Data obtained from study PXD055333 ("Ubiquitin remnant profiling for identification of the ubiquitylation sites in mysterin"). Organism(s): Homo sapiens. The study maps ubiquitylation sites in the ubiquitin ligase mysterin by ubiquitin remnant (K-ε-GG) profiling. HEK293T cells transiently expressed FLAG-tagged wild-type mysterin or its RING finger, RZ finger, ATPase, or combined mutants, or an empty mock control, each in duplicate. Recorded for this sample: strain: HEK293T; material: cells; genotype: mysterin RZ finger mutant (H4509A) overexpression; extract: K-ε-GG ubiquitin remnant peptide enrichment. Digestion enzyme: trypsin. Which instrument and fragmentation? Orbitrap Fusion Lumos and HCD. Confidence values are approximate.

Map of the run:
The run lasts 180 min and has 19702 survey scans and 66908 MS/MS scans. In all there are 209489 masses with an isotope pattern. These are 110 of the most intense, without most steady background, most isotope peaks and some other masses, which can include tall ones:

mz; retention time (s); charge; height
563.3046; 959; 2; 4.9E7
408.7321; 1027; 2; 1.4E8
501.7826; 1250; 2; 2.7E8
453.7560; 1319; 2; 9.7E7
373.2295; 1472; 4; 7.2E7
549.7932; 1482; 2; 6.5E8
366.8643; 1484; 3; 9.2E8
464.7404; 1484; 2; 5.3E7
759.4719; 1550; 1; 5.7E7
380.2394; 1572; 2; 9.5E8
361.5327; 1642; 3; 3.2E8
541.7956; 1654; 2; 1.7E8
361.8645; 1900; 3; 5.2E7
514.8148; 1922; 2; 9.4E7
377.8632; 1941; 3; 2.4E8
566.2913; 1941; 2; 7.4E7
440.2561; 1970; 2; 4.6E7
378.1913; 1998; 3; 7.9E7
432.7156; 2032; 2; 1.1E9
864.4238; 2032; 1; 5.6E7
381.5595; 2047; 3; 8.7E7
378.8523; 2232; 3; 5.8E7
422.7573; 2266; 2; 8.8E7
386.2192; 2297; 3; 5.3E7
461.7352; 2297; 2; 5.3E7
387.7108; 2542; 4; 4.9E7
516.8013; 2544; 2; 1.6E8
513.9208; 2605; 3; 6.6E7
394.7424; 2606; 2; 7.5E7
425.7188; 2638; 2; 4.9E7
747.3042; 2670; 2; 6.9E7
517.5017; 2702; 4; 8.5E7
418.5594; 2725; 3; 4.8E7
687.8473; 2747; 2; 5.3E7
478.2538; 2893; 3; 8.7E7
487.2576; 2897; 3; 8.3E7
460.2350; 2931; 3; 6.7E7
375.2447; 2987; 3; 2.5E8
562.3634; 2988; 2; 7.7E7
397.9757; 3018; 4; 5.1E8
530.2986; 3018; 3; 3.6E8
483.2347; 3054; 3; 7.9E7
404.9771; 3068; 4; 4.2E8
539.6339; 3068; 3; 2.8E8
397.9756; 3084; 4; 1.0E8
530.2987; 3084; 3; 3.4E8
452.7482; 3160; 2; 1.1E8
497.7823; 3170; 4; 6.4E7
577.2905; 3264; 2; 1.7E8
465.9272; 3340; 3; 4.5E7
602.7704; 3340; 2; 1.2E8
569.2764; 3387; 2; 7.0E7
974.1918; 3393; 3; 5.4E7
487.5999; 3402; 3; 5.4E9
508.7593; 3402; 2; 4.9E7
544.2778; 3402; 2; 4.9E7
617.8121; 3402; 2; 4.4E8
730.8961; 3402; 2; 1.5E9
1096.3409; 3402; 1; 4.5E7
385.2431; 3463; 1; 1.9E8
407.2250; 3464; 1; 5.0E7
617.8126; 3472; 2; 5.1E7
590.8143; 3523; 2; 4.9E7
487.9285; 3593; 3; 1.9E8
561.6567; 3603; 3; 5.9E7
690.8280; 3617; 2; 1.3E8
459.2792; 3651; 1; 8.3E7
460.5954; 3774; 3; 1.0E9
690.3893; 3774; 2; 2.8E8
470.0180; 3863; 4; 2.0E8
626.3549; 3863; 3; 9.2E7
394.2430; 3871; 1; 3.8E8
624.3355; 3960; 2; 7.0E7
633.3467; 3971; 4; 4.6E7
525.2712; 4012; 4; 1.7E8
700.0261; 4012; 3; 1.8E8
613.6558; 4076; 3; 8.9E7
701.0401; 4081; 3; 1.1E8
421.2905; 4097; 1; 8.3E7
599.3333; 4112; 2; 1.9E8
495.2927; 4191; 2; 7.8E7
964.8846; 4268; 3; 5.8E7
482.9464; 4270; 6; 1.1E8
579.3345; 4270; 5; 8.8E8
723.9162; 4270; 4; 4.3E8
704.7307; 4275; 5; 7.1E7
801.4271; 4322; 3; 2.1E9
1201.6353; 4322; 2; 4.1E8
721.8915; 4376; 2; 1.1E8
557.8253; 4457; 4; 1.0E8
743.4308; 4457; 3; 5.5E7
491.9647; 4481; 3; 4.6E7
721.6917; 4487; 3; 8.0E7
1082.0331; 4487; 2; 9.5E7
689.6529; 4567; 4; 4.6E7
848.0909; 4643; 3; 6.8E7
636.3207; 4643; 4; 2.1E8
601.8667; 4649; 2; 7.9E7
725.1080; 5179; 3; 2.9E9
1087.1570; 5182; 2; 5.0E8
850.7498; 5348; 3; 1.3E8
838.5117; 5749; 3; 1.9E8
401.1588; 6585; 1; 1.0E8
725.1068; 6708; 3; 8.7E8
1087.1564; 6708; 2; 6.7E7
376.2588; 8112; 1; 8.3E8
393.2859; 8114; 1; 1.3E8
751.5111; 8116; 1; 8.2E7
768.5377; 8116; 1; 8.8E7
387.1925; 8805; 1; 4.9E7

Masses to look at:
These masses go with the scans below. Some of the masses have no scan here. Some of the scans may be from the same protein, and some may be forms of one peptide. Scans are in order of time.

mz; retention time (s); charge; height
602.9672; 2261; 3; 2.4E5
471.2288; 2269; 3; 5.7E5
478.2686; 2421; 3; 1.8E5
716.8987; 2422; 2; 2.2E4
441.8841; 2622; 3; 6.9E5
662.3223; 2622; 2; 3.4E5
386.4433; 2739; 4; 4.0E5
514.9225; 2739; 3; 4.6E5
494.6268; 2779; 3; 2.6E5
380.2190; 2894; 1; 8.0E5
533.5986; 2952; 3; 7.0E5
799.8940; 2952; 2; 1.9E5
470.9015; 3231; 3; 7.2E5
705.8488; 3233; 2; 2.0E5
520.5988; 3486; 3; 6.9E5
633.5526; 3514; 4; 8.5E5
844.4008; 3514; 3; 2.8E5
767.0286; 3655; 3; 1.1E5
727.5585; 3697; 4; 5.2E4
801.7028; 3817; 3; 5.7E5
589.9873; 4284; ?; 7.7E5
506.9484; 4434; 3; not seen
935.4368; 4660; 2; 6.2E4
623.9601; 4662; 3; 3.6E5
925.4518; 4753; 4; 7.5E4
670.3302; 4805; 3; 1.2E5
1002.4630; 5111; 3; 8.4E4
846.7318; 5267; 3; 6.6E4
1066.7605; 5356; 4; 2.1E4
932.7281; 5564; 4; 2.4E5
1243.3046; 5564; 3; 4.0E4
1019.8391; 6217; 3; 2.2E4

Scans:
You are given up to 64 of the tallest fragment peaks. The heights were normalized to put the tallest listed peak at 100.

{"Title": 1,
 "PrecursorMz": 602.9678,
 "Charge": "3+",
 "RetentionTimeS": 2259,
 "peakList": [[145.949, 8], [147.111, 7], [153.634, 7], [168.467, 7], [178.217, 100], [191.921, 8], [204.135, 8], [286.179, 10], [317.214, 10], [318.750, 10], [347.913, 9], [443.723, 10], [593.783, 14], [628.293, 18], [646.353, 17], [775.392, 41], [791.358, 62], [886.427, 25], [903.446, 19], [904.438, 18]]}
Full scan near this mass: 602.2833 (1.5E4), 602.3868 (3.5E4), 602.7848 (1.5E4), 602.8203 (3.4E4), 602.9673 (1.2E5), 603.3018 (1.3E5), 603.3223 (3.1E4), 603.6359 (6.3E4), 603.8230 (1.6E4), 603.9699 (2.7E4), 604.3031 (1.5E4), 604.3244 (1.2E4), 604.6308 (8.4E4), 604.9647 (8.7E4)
Shortlist:
1. KPESEGYLQEEK[+114.0429]QK (85%)
Explained peaks: [(147.111, "y1"), (443.723, "b8-H2O 2+"), (628.293, "b6"), (646.353, "y4"), (775.392, "y5"), (791.358, "b7"), (886.427, "b8-H2O"), (903.446, "y6"), (904.438, "b8")]

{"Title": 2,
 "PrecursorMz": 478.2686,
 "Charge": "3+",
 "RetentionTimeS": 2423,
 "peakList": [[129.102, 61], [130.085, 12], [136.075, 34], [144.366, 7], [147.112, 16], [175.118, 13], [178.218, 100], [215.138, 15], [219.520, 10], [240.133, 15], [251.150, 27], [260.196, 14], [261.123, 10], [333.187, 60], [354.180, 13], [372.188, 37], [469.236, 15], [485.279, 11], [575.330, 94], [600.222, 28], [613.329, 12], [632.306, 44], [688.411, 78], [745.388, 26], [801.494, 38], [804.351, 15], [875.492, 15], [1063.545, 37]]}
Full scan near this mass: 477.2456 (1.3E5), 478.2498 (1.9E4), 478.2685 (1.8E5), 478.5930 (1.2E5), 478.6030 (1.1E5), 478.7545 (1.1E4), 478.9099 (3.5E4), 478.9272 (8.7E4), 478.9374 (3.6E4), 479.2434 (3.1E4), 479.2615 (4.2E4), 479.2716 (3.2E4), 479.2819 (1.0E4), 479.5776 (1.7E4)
Shortlist:
1. KQDPYLLK[+114.0429]TGR (99%)
Explained peaks: [(136.075, "immonium Y"), (175.118, "y1"), (240.133, "b2-NH3"), (261.123, "int. PY"), (333.187, "y3"), (354.180, "b3-H2O"), (372.188, "b3"), (469.236, "b4"), (575.330, "y4"), (632.306, "b5"), (688.411, "y5"), (745.388, "b6"), (801.494, "y6")]

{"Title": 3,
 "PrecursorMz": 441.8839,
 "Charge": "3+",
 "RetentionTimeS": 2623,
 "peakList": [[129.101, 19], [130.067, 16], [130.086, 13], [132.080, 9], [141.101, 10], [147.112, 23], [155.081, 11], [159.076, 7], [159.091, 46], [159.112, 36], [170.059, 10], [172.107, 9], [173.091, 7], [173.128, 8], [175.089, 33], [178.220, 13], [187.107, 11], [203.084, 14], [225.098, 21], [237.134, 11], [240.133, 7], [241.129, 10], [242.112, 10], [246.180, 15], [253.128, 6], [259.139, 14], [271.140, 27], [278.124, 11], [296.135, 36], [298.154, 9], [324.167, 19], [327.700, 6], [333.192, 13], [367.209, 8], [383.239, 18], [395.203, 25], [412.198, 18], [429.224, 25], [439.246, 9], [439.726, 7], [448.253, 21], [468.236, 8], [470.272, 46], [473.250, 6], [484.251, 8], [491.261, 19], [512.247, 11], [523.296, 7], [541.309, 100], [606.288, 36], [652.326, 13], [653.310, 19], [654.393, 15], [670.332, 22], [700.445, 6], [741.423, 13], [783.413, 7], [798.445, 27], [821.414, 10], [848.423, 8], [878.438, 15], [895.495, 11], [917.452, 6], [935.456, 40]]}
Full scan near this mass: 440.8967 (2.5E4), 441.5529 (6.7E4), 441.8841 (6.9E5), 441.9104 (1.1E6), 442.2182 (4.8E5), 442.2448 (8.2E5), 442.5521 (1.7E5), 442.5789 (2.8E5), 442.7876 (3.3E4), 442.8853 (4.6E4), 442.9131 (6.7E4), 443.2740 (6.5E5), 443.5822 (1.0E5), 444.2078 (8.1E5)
Shortlist:
1. MASVSK[+114.0429]DGTWK (99%)
Explained peaks: [(129.101, "y1-H2O"), (130.086, "y1-NH3"), (147.112, "y1"), (159.091, "immonium W"), (175.089, "a2"), (203.084, "b2"), (333.192, "y2"), (468.236, "y7 2+"), (473.250, "y4-H2O"), (491.261, "y4"), (606.288, "y5"), (848.423, "y6"), (917.452, "y7-H2O"), (935.456, "y7")]

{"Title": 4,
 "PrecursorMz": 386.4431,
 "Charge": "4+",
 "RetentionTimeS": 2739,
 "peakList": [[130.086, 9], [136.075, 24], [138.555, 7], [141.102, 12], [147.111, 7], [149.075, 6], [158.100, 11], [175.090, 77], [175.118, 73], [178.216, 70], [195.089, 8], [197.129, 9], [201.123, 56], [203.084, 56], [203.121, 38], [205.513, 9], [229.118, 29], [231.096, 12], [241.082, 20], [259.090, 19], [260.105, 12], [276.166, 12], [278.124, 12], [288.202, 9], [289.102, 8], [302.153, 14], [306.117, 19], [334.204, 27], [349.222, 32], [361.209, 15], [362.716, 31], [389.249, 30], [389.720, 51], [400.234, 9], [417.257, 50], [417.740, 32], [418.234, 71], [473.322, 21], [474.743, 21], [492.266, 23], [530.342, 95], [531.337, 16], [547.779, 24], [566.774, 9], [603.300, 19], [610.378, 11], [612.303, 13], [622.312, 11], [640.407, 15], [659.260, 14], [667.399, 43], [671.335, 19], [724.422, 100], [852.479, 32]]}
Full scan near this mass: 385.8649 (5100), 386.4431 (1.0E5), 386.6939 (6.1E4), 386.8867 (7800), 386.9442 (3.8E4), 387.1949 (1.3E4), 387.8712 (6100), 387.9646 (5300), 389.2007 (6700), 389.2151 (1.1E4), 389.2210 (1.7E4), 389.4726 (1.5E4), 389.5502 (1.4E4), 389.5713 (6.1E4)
Shortlist:
1. AMVEEMQGHLK[+114.0429]R (99%)
Explained peaks: [(175.090, "a2"), (175.118, "y1"), (195.089, "int. GH"), (201.123, "int. VE-CO"), (203.084, "b2"), (229.118, "int. VE"), (231.096, "int. EE-CO"), (241.082, "int. EE-H2O"), (259.090, "int. EE"), (260.105, "int. MQ"), (302.153, "b3"), (334.204, "y4 2+"), (362.716, "y5 2+"), (400.234, "y2-NH3"), (417.257, "y2"), (418.234, "y6-NH3 2+"), (492.266, "y7 2+"), (530.342, "y3"), (547.779, "y8-H2O 2+"), (612.303, "y9-H2O 2+"), (667.399, "y4"), (724.422, "y5"), (852.479, "y6")]

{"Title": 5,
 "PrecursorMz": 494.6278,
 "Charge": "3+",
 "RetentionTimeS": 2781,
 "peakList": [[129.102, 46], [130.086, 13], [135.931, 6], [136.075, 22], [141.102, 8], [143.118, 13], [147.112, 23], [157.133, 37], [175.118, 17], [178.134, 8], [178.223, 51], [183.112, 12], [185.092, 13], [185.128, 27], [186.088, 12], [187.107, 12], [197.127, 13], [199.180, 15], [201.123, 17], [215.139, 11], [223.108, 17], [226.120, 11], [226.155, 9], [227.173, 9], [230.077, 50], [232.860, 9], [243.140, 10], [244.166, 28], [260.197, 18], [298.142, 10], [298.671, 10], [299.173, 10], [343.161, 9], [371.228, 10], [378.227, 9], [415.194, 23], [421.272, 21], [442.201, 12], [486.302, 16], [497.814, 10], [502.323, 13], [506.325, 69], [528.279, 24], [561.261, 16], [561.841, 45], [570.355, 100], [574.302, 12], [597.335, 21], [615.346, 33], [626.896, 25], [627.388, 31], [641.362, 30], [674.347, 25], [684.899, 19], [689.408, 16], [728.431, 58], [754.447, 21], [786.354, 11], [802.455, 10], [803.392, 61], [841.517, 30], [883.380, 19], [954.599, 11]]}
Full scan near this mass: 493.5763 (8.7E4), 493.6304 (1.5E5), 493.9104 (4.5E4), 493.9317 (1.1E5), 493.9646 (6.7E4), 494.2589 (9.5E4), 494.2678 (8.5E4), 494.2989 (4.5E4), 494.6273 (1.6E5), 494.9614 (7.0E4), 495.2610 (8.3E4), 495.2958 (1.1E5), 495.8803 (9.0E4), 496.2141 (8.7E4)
Shortlist:
1. IDGK[+114.0429]IIIENKPK (99%)
Explained peaks: [(129.102, "y1-H2O"), (130.086, "y1-NH3"), (147.112, "y1"), (201.123, "a2"), (226.155, "y2-H2O"), (244.166, "y2"), (299.173, "y5-H2O 2+"), (415.194, "int. DGK[+114.0429]"), (486.302, "y4"), (528.279, "b4"), (597.335, "y5-H2O"), (615.346, "y5"), (627.388, "y10 2+"), (641.362, "b5"), (684.899, "y11 2+"), (728.431, "y6"), (754.447, "b6"), (841.517, "y7"), (954.599, "y8")]

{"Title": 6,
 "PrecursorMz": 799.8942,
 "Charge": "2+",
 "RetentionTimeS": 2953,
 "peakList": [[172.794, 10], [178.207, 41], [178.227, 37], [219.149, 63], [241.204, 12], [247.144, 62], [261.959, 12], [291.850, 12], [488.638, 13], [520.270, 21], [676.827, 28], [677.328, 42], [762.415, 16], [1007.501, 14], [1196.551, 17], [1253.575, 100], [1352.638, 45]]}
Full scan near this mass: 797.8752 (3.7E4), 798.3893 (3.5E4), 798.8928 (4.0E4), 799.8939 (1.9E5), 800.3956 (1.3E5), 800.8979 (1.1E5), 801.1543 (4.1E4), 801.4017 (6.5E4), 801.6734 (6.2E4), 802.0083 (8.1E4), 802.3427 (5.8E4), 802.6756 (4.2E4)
Shortlist:
1. VFVGGDDFK[+114.0429]SGQTK (90%)
Explained peaks: [(219.149, "a2"), (247.144, "b2"), (520.270, "y5"), (676.827, "y12 2+"), (677.328, "y12 2+ isotope"), (762.415, "y6"), (1196.551, "y10"), (1253.575, "y11"), (1352.638, "y12")]

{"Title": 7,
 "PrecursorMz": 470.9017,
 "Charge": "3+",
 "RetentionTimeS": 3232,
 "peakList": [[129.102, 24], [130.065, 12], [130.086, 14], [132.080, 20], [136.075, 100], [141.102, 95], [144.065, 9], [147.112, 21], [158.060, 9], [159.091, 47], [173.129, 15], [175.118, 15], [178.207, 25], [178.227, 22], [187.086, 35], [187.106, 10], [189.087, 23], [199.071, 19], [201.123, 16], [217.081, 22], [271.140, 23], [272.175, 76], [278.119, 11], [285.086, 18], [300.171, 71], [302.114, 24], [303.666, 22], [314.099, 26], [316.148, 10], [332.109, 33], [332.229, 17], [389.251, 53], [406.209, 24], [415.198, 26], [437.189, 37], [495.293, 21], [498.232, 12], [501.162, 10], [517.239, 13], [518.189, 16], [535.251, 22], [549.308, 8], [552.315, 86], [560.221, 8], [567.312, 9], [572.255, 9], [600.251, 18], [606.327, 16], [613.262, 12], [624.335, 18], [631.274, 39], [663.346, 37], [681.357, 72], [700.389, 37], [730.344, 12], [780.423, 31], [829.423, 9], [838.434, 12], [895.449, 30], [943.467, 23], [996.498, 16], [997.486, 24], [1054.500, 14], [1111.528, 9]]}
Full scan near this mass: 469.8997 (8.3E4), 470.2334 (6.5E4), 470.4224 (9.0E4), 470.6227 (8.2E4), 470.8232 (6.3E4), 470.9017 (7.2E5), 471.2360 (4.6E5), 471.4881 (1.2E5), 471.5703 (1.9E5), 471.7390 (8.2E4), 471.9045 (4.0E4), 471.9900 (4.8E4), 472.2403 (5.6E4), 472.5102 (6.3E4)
Shortlist:
1. LWDTDVEYK[+114.0429]K (99%)
Explained peaks: [(129.102, "y1-H2O"), (130.086, "y1-NH3"), (136.075, "immonium Y"), (147.112, "y1"), (159.091, "immonium W"), (189.087, "int. DT-CO"), (199.071, "int. DT-H2O"), (217.081, "int. DT"), (272.175, "a2"), (300.171, "b2"), (302.114, "int. WD"), (314.099, "int. DTD-H2O"), (316.148, "int. TDV"), (332.109, "int. DTD"), (389.251, "y2"), (406.209, "int. YK[+114.0429]"), (415.198, "b3"), (498.232, "b4-H2O"), (517.239, "int. EYK[+114.0429]-H2O"), (518.189, "int. WDTD"), (535.251, "int. EYK[+114.0429]"), (552.315, "y3"), (613.262, "b5-H2O"), (631.274, "b5"), (663.346, "y4-H2O"), (681.357, "y4"), (730.344, "b6"), (780.423, "y5"), (895.449, "y6"), (996.498, "y7"), (1111.528, "y8")]

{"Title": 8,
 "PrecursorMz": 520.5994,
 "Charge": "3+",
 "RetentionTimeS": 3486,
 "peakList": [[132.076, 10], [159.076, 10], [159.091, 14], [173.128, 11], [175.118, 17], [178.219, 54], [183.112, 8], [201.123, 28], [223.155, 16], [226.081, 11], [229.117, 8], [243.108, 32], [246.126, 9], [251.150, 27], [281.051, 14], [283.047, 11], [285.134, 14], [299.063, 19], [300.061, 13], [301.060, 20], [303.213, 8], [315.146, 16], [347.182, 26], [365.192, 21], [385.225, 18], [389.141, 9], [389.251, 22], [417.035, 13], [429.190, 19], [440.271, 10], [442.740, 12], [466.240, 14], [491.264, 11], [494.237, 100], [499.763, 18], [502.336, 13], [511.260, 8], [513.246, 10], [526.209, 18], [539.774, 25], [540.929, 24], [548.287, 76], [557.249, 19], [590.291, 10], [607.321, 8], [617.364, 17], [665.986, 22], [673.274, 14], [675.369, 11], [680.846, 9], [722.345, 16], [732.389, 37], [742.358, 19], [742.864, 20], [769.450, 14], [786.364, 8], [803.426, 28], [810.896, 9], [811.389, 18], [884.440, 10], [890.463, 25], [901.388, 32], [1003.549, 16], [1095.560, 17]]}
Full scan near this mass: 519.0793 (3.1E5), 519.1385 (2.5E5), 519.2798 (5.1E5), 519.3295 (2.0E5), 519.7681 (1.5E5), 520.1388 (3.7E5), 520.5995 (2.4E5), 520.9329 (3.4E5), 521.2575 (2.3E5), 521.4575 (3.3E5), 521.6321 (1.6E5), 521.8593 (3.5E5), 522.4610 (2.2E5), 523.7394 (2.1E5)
Shortlist:
1. NQWQLSADDLKK[+114.0429] (60%)
2. NQWQLSADDLK[+114.0429]K (40%)
The peaks do not settle the modification site.
Explained peaks for the leading candidate: [(159.091, "immonium W"), (226.081, "b2-NH3"), (243.108, "b2"), (389.251, "y2"), (429.190, "b3"), (502.336, "y3"), (557.249, "b4"), (617.364, "y4"), (732.389, "y5"), (803.426, "y6"), (890.463, "y7"), (1003.549, "y8")]

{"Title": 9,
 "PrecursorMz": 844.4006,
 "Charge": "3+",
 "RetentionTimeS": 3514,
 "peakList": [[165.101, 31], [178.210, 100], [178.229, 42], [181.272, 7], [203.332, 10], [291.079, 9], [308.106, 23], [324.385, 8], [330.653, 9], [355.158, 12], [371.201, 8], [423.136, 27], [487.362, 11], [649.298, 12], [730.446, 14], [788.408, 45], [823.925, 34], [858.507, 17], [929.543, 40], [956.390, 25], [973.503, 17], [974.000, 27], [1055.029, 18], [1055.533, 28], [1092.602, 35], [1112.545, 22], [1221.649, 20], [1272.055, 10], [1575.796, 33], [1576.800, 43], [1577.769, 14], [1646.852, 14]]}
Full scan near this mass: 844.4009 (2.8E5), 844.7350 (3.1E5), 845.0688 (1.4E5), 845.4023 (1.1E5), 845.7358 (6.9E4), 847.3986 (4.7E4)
Shortlist:
1. FC[+57.0215]DYGK[+114.0429]APGAEEYAQQDVLKK (99%)
Explained peaks: [(308.106, "b2"), (423.136, "b3"), (487.362, "y4"), (730.446, "y6"), (788.408, "y14 2+"), (823.925, "y15 2+"), (858.507, "y7"), (929.543, "y8"), (956.390, "b7"), (973.503, "y17 2+"), (974.000, "y17 2+ isotope"), (1055.029, "y18 2+"), (1055.533, "y18 2+ isotope"), (1092.602, "y9"), (1112.545, "y19 2+"), (1221.649, "y10"), (1575.796, "y14"), (1576.800, "y14 isotope"), (1646.852, "y15")]

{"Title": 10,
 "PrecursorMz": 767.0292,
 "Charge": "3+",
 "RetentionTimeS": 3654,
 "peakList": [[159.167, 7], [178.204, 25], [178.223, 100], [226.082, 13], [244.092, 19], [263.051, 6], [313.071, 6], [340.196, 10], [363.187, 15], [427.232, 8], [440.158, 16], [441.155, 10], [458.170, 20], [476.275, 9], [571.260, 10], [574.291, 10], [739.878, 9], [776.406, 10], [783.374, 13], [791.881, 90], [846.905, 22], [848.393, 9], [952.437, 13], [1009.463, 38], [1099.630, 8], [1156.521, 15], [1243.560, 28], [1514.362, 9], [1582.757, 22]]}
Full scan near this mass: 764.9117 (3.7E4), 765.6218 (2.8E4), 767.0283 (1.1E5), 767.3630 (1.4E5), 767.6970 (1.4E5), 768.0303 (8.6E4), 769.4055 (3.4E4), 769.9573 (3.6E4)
Shortlist:
1. ENMTLQPK[+114.0429]SFGSTC[+57.0215]QLSEK (99%)
Explained peaks: [(226.082, "b2-H2O"), (244.092, "b2"), (340.196, "int. PK[+114.0429]"), (363.187, "y3"), (427.232, "int. PK[+114.0429]S"), (458.170, "b4-H2O"), (476.275, "y4"), (571.260, "b5-H2O"), (783.374, "y13-NH3 2+"), (791.881, "y13 2+"), (846.905, "y14-H2O 2+"), (848.393, "b14 2+"), (952.437, "y8"), (1009.463, "y9"), (1156.521, "y10"), (1243.560, "y11"), (1582.757, "y13")]

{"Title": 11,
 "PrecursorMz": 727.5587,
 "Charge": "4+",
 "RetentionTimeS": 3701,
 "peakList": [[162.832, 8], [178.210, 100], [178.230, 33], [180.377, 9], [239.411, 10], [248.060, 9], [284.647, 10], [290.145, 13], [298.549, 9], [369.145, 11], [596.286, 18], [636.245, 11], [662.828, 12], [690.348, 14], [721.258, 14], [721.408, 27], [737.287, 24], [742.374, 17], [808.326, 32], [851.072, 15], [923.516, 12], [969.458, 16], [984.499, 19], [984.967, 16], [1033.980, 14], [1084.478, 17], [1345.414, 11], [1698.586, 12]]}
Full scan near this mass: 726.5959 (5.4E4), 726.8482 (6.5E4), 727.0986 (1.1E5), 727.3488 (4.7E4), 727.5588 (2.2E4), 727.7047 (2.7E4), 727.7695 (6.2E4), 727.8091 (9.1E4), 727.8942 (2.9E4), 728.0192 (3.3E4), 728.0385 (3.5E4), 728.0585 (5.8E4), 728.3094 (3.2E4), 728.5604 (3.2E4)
Shortlist:
1. SHSGNISC[+57.0215]MDFSSNGK[+114.0429]YLATC[+57.0215]ADDR (90%)
Explained peaks: [(290.145, "y2"), (369.145, "b4"), (596.286, "b6"), (636.245, "y5"), (737.287, "y6"), (808.326, "y7"), (1084.478, "y9")]

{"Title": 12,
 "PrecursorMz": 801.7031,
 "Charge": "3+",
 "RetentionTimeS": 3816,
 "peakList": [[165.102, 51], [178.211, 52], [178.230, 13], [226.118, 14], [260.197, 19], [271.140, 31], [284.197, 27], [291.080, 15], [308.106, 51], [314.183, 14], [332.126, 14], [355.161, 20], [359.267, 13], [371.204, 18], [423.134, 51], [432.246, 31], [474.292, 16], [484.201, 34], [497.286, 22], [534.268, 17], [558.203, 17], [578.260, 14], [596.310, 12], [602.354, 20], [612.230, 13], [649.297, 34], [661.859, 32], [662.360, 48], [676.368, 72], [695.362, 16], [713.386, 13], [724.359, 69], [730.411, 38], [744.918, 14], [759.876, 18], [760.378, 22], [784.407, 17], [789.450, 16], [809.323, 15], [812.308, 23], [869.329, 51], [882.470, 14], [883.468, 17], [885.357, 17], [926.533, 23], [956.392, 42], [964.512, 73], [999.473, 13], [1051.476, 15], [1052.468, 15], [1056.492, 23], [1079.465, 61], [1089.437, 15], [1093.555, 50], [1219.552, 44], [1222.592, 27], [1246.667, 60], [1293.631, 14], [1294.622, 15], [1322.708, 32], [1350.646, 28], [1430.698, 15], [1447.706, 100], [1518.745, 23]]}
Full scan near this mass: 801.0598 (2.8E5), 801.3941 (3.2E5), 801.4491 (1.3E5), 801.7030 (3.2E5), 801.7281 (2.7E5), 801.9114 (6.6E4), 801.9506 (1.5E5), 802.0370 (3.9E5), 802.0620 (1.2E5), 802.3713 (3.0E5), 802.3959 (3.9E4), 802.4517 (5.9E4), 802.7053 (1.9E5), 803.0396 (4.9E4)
Compared with scan 9, the neutral mass is about 128.09 Da lighter. The peaks in common include that scan's b2, b3 and b7. Shifted by that mass: scan 9's y4 to 359.267 (y3 here), y6 to 602.354 (y5 here), y7 to 730.411 (y6 here), y9 to 964.512 (y8 here), y10 to 1093.555 (y9 here).
Shortlist:
1. FC[+57.0215]DYGK[+114.0429]APGAEEYAQQDVLK (99%)
Explained peaks: [(226.118, "int. APG"), (260.197, "y2"), (308.106, "b2"), (355.161, "int. PGAE"), (359.267, "y3"), (371.204, "int. GK[+114.0429]A"), (423.134, "b3"), (474.292, "y4"), (484.201, "int. PGAEE"), (534.268, "int. YGK[+114.0429]A"), (578.260, "int. DYGK[+114.0429]"), (602.354, "y5"), (713.386, "y6-NH3"), (724.359, "y13 2+"), (730.411, "y6"), (759.876, "y14 2+"), (760.378, "y14 2+ isotope"), (885.357, "b6"), (956.392, "b7"), (964.512, "y8"), (1093.555, "y9"), (1222.592, "y10"), (1293.631, "y11"), (1350.646, "y12"), (1447.706, "y13"), (1518.745, "y14")]
Likely co-fragmented peptide: VALVYGQMNEPPGAR (2+), giving b3 284.197, y5 497.286, y9 999.473, y10 1056.492, y11 1219.552

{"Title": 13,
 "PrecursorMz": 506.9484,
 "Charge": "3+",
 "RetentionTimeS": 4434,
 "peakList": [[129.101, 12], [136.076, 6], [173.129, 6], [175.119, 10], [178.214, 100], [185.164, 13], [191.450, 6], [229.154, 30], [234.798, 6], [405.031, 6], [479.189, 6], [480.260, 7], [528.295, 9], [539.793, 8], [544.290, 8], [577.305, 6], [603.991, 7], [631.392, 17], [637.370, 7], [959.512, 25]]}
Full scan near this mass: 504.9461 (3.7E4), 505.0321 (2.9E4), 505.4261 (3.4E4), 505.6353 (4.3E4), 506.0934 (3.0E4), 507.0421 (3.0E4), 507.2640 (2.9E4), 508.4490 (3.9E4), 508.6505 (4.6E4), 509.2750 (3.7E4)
Shortlist: not identified

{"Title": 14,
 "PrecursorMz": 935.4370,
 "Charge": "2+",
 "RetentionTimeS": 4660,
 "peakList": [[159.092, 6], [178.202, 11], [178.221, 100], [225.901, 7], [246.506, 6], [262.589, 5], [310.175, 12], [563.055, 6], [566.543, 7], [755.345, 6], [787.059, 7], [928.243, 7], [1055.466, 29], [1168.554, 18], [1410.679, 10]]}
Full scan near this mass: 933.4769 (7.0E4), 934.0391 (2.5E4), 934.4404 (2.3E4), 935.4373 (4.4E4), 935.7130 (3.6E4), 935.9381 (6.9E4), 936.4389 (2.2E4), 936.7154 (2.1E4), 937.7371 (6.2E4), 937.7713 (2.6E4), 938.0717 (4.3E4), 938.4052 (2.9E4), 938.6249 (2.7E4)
Shortlist:
1. DGTWK[+114.0429]LWDTDVEYK (90%)
Explained peaks: [(159.092, "immonium W"), (310.175, "y2"), (1055.466, "y8"), (1168.554, "y9"), (1410.679, "y10")]

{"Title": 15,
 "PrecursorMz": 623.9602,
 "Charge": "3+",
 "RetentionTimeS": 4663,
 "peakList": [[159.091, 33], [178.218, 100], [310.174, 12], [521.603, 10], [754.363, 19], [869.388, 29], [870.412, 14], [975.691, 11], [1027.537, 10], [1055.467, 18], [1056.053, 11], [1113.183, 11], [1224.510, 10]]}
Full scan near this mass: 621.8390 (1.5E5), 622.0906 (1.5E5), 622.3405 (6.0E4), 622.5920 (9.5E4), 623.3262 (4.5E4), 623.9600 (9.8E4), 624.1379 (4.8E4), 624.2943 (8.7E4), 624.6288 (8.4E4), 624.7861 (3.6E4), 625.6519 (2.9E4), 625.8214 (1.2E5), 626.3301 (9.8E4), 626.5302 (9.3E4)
Shortlist:
1. DGTWK[+114.0429]LWDTDVEYK (90%)
Explained peaks: [(159.091, "immonium W"), (310.174, "y2"), (754.363, "y6"), (869.388, "y7"), (1055.467, "y8")]

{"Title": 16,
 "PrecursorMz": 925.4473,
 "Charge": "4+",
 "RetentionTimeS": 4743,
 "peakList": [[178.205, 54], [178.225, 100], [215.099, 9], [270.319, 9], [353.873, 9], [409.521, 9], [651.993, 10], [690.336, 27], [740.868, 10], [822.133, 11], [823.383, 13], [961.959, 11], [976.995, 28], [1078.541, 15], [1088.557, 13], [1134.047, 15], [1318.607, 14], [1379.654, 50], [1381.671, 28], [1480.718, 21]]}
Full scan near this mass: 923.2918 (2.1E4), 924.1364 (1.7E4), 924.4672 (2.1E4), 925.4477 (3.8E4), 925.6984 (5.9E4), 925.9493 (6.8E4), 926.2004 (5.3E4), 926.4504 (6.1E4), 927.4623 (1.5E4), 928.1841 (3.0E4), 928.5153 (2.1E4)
Shortlist:
1. EVSK[+114.0429]SNVVDDMVQSNPVLYTPGEEPDHC[+57.0215]VVIK (60%)
Explained peaks: [(690.336, "y12 2+"), (740.868, "y13 2+"), (976.995, "y17 2+"), (1078.541, "y9-H2O"), (1318.607, "b11"), (1379.654, "y12"), (1480.718, "y13")]

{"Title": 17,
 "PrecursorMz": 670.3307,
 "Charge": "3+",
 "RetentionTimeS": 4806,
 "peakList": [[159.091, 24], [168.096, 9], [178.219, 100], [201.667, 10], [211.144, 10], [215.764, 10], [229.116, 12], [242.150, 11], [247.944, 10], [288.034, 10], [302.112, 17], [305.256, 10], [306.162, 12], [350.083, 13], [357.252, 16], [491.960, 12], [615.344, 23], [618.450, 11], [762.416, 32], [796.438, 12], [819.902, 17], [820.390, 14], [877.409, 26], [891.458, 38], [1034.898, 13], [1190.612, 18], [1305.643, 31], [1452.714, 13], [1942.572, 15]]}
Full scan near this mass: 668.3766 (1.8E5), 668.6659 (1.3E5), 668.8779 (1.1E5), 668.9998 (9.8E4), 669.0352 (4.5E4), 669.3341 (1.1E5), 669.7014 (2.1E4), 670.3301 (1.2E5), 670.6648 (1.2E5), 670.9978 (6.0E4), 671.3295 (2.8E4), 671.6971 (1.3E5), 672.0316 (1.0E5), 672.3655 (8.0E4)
Shortlist:
1. AAIDWFDGK[+114.0429]EFSGNPIK (99%)
Explained peaks: [(159.091, "immonium W"), (211.144, "int. PI"), (302.112, "int. DW"), (357.252, "y3"), (615.344, "y6"), (762.416, "y7"), (819.902, "y13 2+"), (877.409, "y14 2+"), (891.458, "y8"), (1190.612, "y10"), (1305.643, "y11"), (1452.714, "y12")]

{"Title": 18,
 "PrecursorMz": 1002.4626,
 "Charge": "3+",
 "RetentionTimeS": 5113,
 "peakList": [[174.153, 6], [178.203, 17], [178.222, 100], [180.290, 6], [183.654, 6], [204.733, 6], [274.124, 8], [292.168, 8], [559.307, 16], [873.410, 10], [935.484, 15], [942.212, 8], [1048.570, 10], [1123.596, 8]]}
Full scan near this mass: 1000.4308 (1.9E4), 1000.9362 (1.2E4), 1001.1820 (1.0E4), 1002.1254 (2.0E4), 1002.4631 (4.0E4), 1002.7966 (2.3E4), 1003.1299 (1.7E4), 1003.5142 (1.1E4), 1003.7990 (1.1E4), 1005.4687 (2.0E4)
Shortlist:
1. AGEMELK[+114.0429]PFNGEDYTC[+57.0215]ITFQPDLSK via the M+1 peak (60%)
Explained peaks: [(559.307, "y5"), (873.410, "b7"), (935.484, "y8"), (1048.570, "y9")]

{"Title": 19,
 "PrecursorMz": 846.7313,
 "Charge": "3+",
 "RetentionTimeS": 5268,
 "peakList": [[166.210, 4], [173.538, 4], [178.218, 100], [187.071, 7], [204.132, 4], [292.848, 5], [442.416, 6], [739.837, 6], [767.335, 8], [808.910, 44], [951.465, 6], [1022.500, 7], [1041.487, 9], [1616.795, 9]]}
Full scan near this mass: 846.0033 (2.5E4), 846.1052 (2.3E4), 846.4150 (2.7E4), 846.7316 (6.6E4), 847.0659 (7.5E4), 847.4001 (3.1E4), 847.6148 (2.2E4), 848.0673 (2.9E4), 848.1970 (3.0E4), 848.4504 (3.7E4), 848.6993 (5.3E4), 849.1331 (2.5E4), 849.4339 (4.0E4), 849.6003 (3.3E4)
Shortlist:
1. GEATVSFDDPPSAK[+114.0429]AAIDWFDGK (90%)
Explained peaks: [(187.071, "b2"), (204.132, "y2"), (767.335, "y6"), (808.910, "y14 2+"), (951.465, "y8"), (1022.500, "y9"), (1616.795, "y14")]

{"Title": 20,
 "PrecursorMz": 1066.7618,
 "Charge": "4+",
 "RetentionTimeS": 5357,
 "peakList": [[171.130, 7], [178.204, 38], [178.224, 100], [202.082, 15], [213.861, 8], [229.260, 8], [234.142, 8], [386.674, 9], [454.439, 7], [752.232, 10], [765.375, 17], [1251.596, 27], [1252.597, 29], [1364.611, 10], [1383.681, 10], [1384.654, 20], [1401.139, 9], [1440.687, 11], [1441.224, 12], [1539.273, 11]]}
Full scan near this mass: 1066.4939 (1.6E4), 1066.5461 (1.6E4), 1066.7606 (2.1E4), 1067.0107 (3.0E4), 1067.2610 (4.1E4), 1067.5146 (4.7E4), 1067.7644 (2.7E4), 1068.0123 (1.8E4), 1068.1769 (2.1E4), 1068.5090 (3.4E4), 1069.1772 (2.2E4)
Shortlist:
1. SNVVDDMVQSNPVLYTPGEEPDHC[+57.0215]VVIK[+114.0429]YVPYVGDSK (60%)
Explained peaks: [(202.082, "b2"), (234.142, "y2"), (765.375, "y7"), (1251.596, "y21 2+"), (1252.597, "y10-NH3"), (1383.681, "y23 2+")]

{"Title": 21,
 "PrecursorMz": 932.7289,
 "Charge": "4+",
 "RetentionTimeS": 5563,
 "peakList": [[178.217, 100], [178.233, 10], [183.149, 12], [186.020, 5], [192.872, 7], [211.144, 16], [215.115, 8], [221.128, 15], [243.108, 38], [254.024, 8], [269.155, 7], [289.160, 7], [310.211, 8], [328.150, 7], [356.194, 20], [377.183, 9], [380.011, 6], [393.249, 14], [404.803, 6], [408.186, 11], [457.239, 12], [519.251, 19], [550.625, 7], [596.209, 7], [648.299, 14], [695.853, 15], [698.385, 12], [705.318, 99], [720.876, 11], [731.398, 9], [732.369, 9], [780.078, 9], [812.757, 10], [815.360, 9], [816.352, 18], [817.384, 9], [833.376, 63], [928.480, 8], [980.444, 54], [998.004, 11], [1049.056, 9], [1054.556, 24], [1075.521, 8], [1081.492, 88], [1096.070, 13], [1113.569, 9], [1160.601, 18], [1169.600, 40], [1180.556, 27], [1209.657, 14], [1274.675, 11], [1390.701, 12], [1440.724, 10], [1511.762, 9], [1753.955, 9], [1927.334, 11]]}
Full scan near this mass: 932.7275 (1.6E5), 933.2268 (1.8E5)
Shortlist:
1. NQITQLESLK[+114.0429]QLHEFAITEPLVTFQGETENR (99%)
Explained peaks: [(183.149, "int. PL-CO"), (211.144, "int. PL"), (215.115, "a2"), (243.108, "b2"), (289.160, "y2"), (310.211, "int. PLV"), (328.150, "int. TEP"), (356.194, "b3"), (377.183, "int. TFQ"), (408.186, "y7-H2O 2+"), (457.239, "b4"), (519.251, "y4"), (648.299, "y5"), (695.853, "y12 2+"), (698.385, "b6"), (705.318, "y6"), (780.078, "b19 3+"), (815.360, "y7-H2O"), (816.352, "y7-NH3"), (833.376, "y7"), (928.480, "precursor-NH3 4+"), (980.444, "y8"), (998.004, "b16 2+"), (1054.556, "b17 2+"), (1081.492, "y9"), (1096.070, "b18-H2O 2+"), (1160.601, "b19-H2O 2+"), (1169.600, "b19 2+"), (1180.556, "y10"), (1274.675, "b21 2+"), (1390.701, "y12")]

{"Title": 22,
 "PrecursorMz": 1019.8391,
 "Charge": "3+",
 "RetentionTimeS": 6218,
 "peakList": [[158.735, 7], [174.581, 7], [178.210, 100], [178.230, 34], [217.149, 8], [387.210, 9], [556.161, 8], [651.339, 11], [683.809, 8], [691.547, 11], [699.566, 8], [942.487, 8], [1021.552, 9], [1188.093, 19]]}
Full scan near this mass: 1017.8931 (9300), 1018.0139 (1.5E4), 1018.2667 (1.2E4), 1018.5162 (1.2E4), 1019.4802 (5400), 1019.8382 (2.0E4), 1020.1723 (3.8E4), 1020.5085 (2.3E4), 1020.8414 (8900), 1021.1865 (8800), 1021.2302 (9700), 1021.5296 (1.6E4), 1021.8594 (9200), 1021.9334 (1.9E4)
Shortlist:
1. YAPSYTPSAPMDTNLLSNIQK[+114.0429]LFSER (60%)
Explained peaks: [(651.339, "y5"), (1021.552, "y7"), (1188.093, "y20 2+")]

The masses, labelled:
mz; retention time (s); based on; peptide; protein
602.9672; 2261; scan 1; KPESEGYLQEEK[+114.0429]QK; CEP55
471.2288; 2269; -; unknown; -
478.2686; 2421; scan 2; KQDPYLLK[+114.0429]TGR; TBL2
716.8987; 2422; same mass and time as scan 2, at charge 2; KQDPYLLK[+114.0429]TGR; TBL2
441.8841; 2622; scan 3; MASVSK[+114.0429]DGTWK; TBL2
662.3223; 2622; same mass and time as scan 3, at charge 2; MASVSK[+114.0429]DGTWK; TBL2
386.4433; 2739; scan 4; AMVEEMQGHLK[+114.0429]R; TBL2
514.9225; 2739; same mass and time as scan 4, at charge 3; AMVEEMQGHLK[+114.0429]R; TBL2
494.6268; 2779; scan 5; IDGK[+114.0429]IIIENKPK; TOP2A
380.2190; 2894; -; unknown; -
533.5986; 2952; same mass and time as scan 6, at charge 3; VFVGGDDFK[+114.0429]SGQTK; ISYNA1
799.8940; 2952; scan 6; VFVGGDDFK[+114.0429]SGQTK; ISYNA1
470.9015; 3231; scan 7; LWDTDVEYK[+114.0429]K; TBL2
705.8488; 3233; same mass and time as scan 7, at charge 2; LWDTDVEYK[+114.0429]K; TBL2
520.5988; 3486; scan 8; NQWQLSADDLKK[+114.0429] (site uncertain); CNP
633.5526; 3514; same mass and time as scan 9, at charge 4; FC[+57.0215]DYGK[+114.0429]APGAEEYAQQDVLKK; CNP
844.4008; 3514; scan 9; FC[+57.0215]DYGK[+114.0429]APGAEEYAQQDVLKK; CNP
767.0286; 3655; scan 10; ENMTLQPK[+114.0429]SFGSTC[+57.0215]QLSEK; TOP2A
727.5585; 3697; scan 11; SHSGNISC[+57.0215]MDFSSNGK[+114.0429]YLATC[+57.0215]ADDR; TBL2
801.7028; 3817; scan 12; FC[+57.0215]DYGK[+114.0429]APGAEEYAQQDVLK; CNP
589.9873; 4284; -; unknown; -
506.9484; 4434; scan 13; unknown; -
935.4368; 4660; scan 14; DGTWK[+114.0429]LWDTDVEYK; TBL2
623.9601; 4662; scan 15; DGTWK[+114.0429]LWDTDVEYK; TBL2
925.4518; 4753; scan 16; EVSK[+114.0429]SNVVDDMVQSNPVLYTPGEEPDHC[+57.0215]VVIK (uncertain); ISYNA1, if the peptide is right
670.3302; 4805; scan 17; AAIDWFDGK[+114.0429]EFSGNPIK; FUS
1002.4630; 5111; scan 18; AGEMELK[+114.0429]PFNGEDYTC[+57.0215]ITFQPDLSK via the M+1 peak (uncertain); TOP2A, if the peptide is right
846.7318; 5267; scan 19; GEATVSFDDPPSAK[+114.0429]AAIDWFDGK; FUS (or a close relative)
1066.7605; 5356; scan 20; SNVVDDMVQSNPVLYTPGEEPDHC[+57.0215]VVIK[+114.0429]YVPYVGDSK (uncertain); ISYNA1, if the peptide is right
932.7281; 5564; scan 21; NQITQLESLK[+114.0429]QLHEFAITEPLVTFQGETENR; CEP55
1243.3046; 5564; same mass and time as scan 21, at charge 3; NQITQLESLK[+114.0429]QLHEFAITEPLVTFQGETENR; CEP55
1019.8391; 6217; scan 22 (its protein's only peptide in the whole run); YAPSYTPSAPMDTNLLSNIQK[+114.0429]LFSER (uncertain); VPS51, if the peptide is right (rests on one peptide)

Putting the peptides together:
- Scans 1 and 21: 2 peptides of Centrosomal protein of 55 kDa (CEP55, Q53EZ4). These scans cover residues 222-235 and 389-419 of its 464 residues.
- Scans 2, 3, 4, 7, 11, 14 and 15: 6 peptides of Transducin beta-like protein 2 (TBL2, Q9Y4P3). These scans cover residues 88-112, 294-325 and 407-418 of its 447 residues.
- Scans 5 and 10: 2 peptides of DNA topoisomerase 2-alpha (TOP2A, P11388). These scans cover residues 379-397 and 1059-1070 of its 1531 residues. Scan 18 may belong here too.
- Scans 8, 9 and 12: 3 peptides of 2',3'-cyclic-nucleotide 3'-phosphodiesterase (CNP, P09543). These scans cover residues 165-176 and 256-276 of its 421 residues.
- Scans 17 and 19: 2 peptides of RNA-binding protein FUS (FUS, P35637). These scans cover residues 335-365 of its 526 residues. 1 of the peptides could also come from a close relative.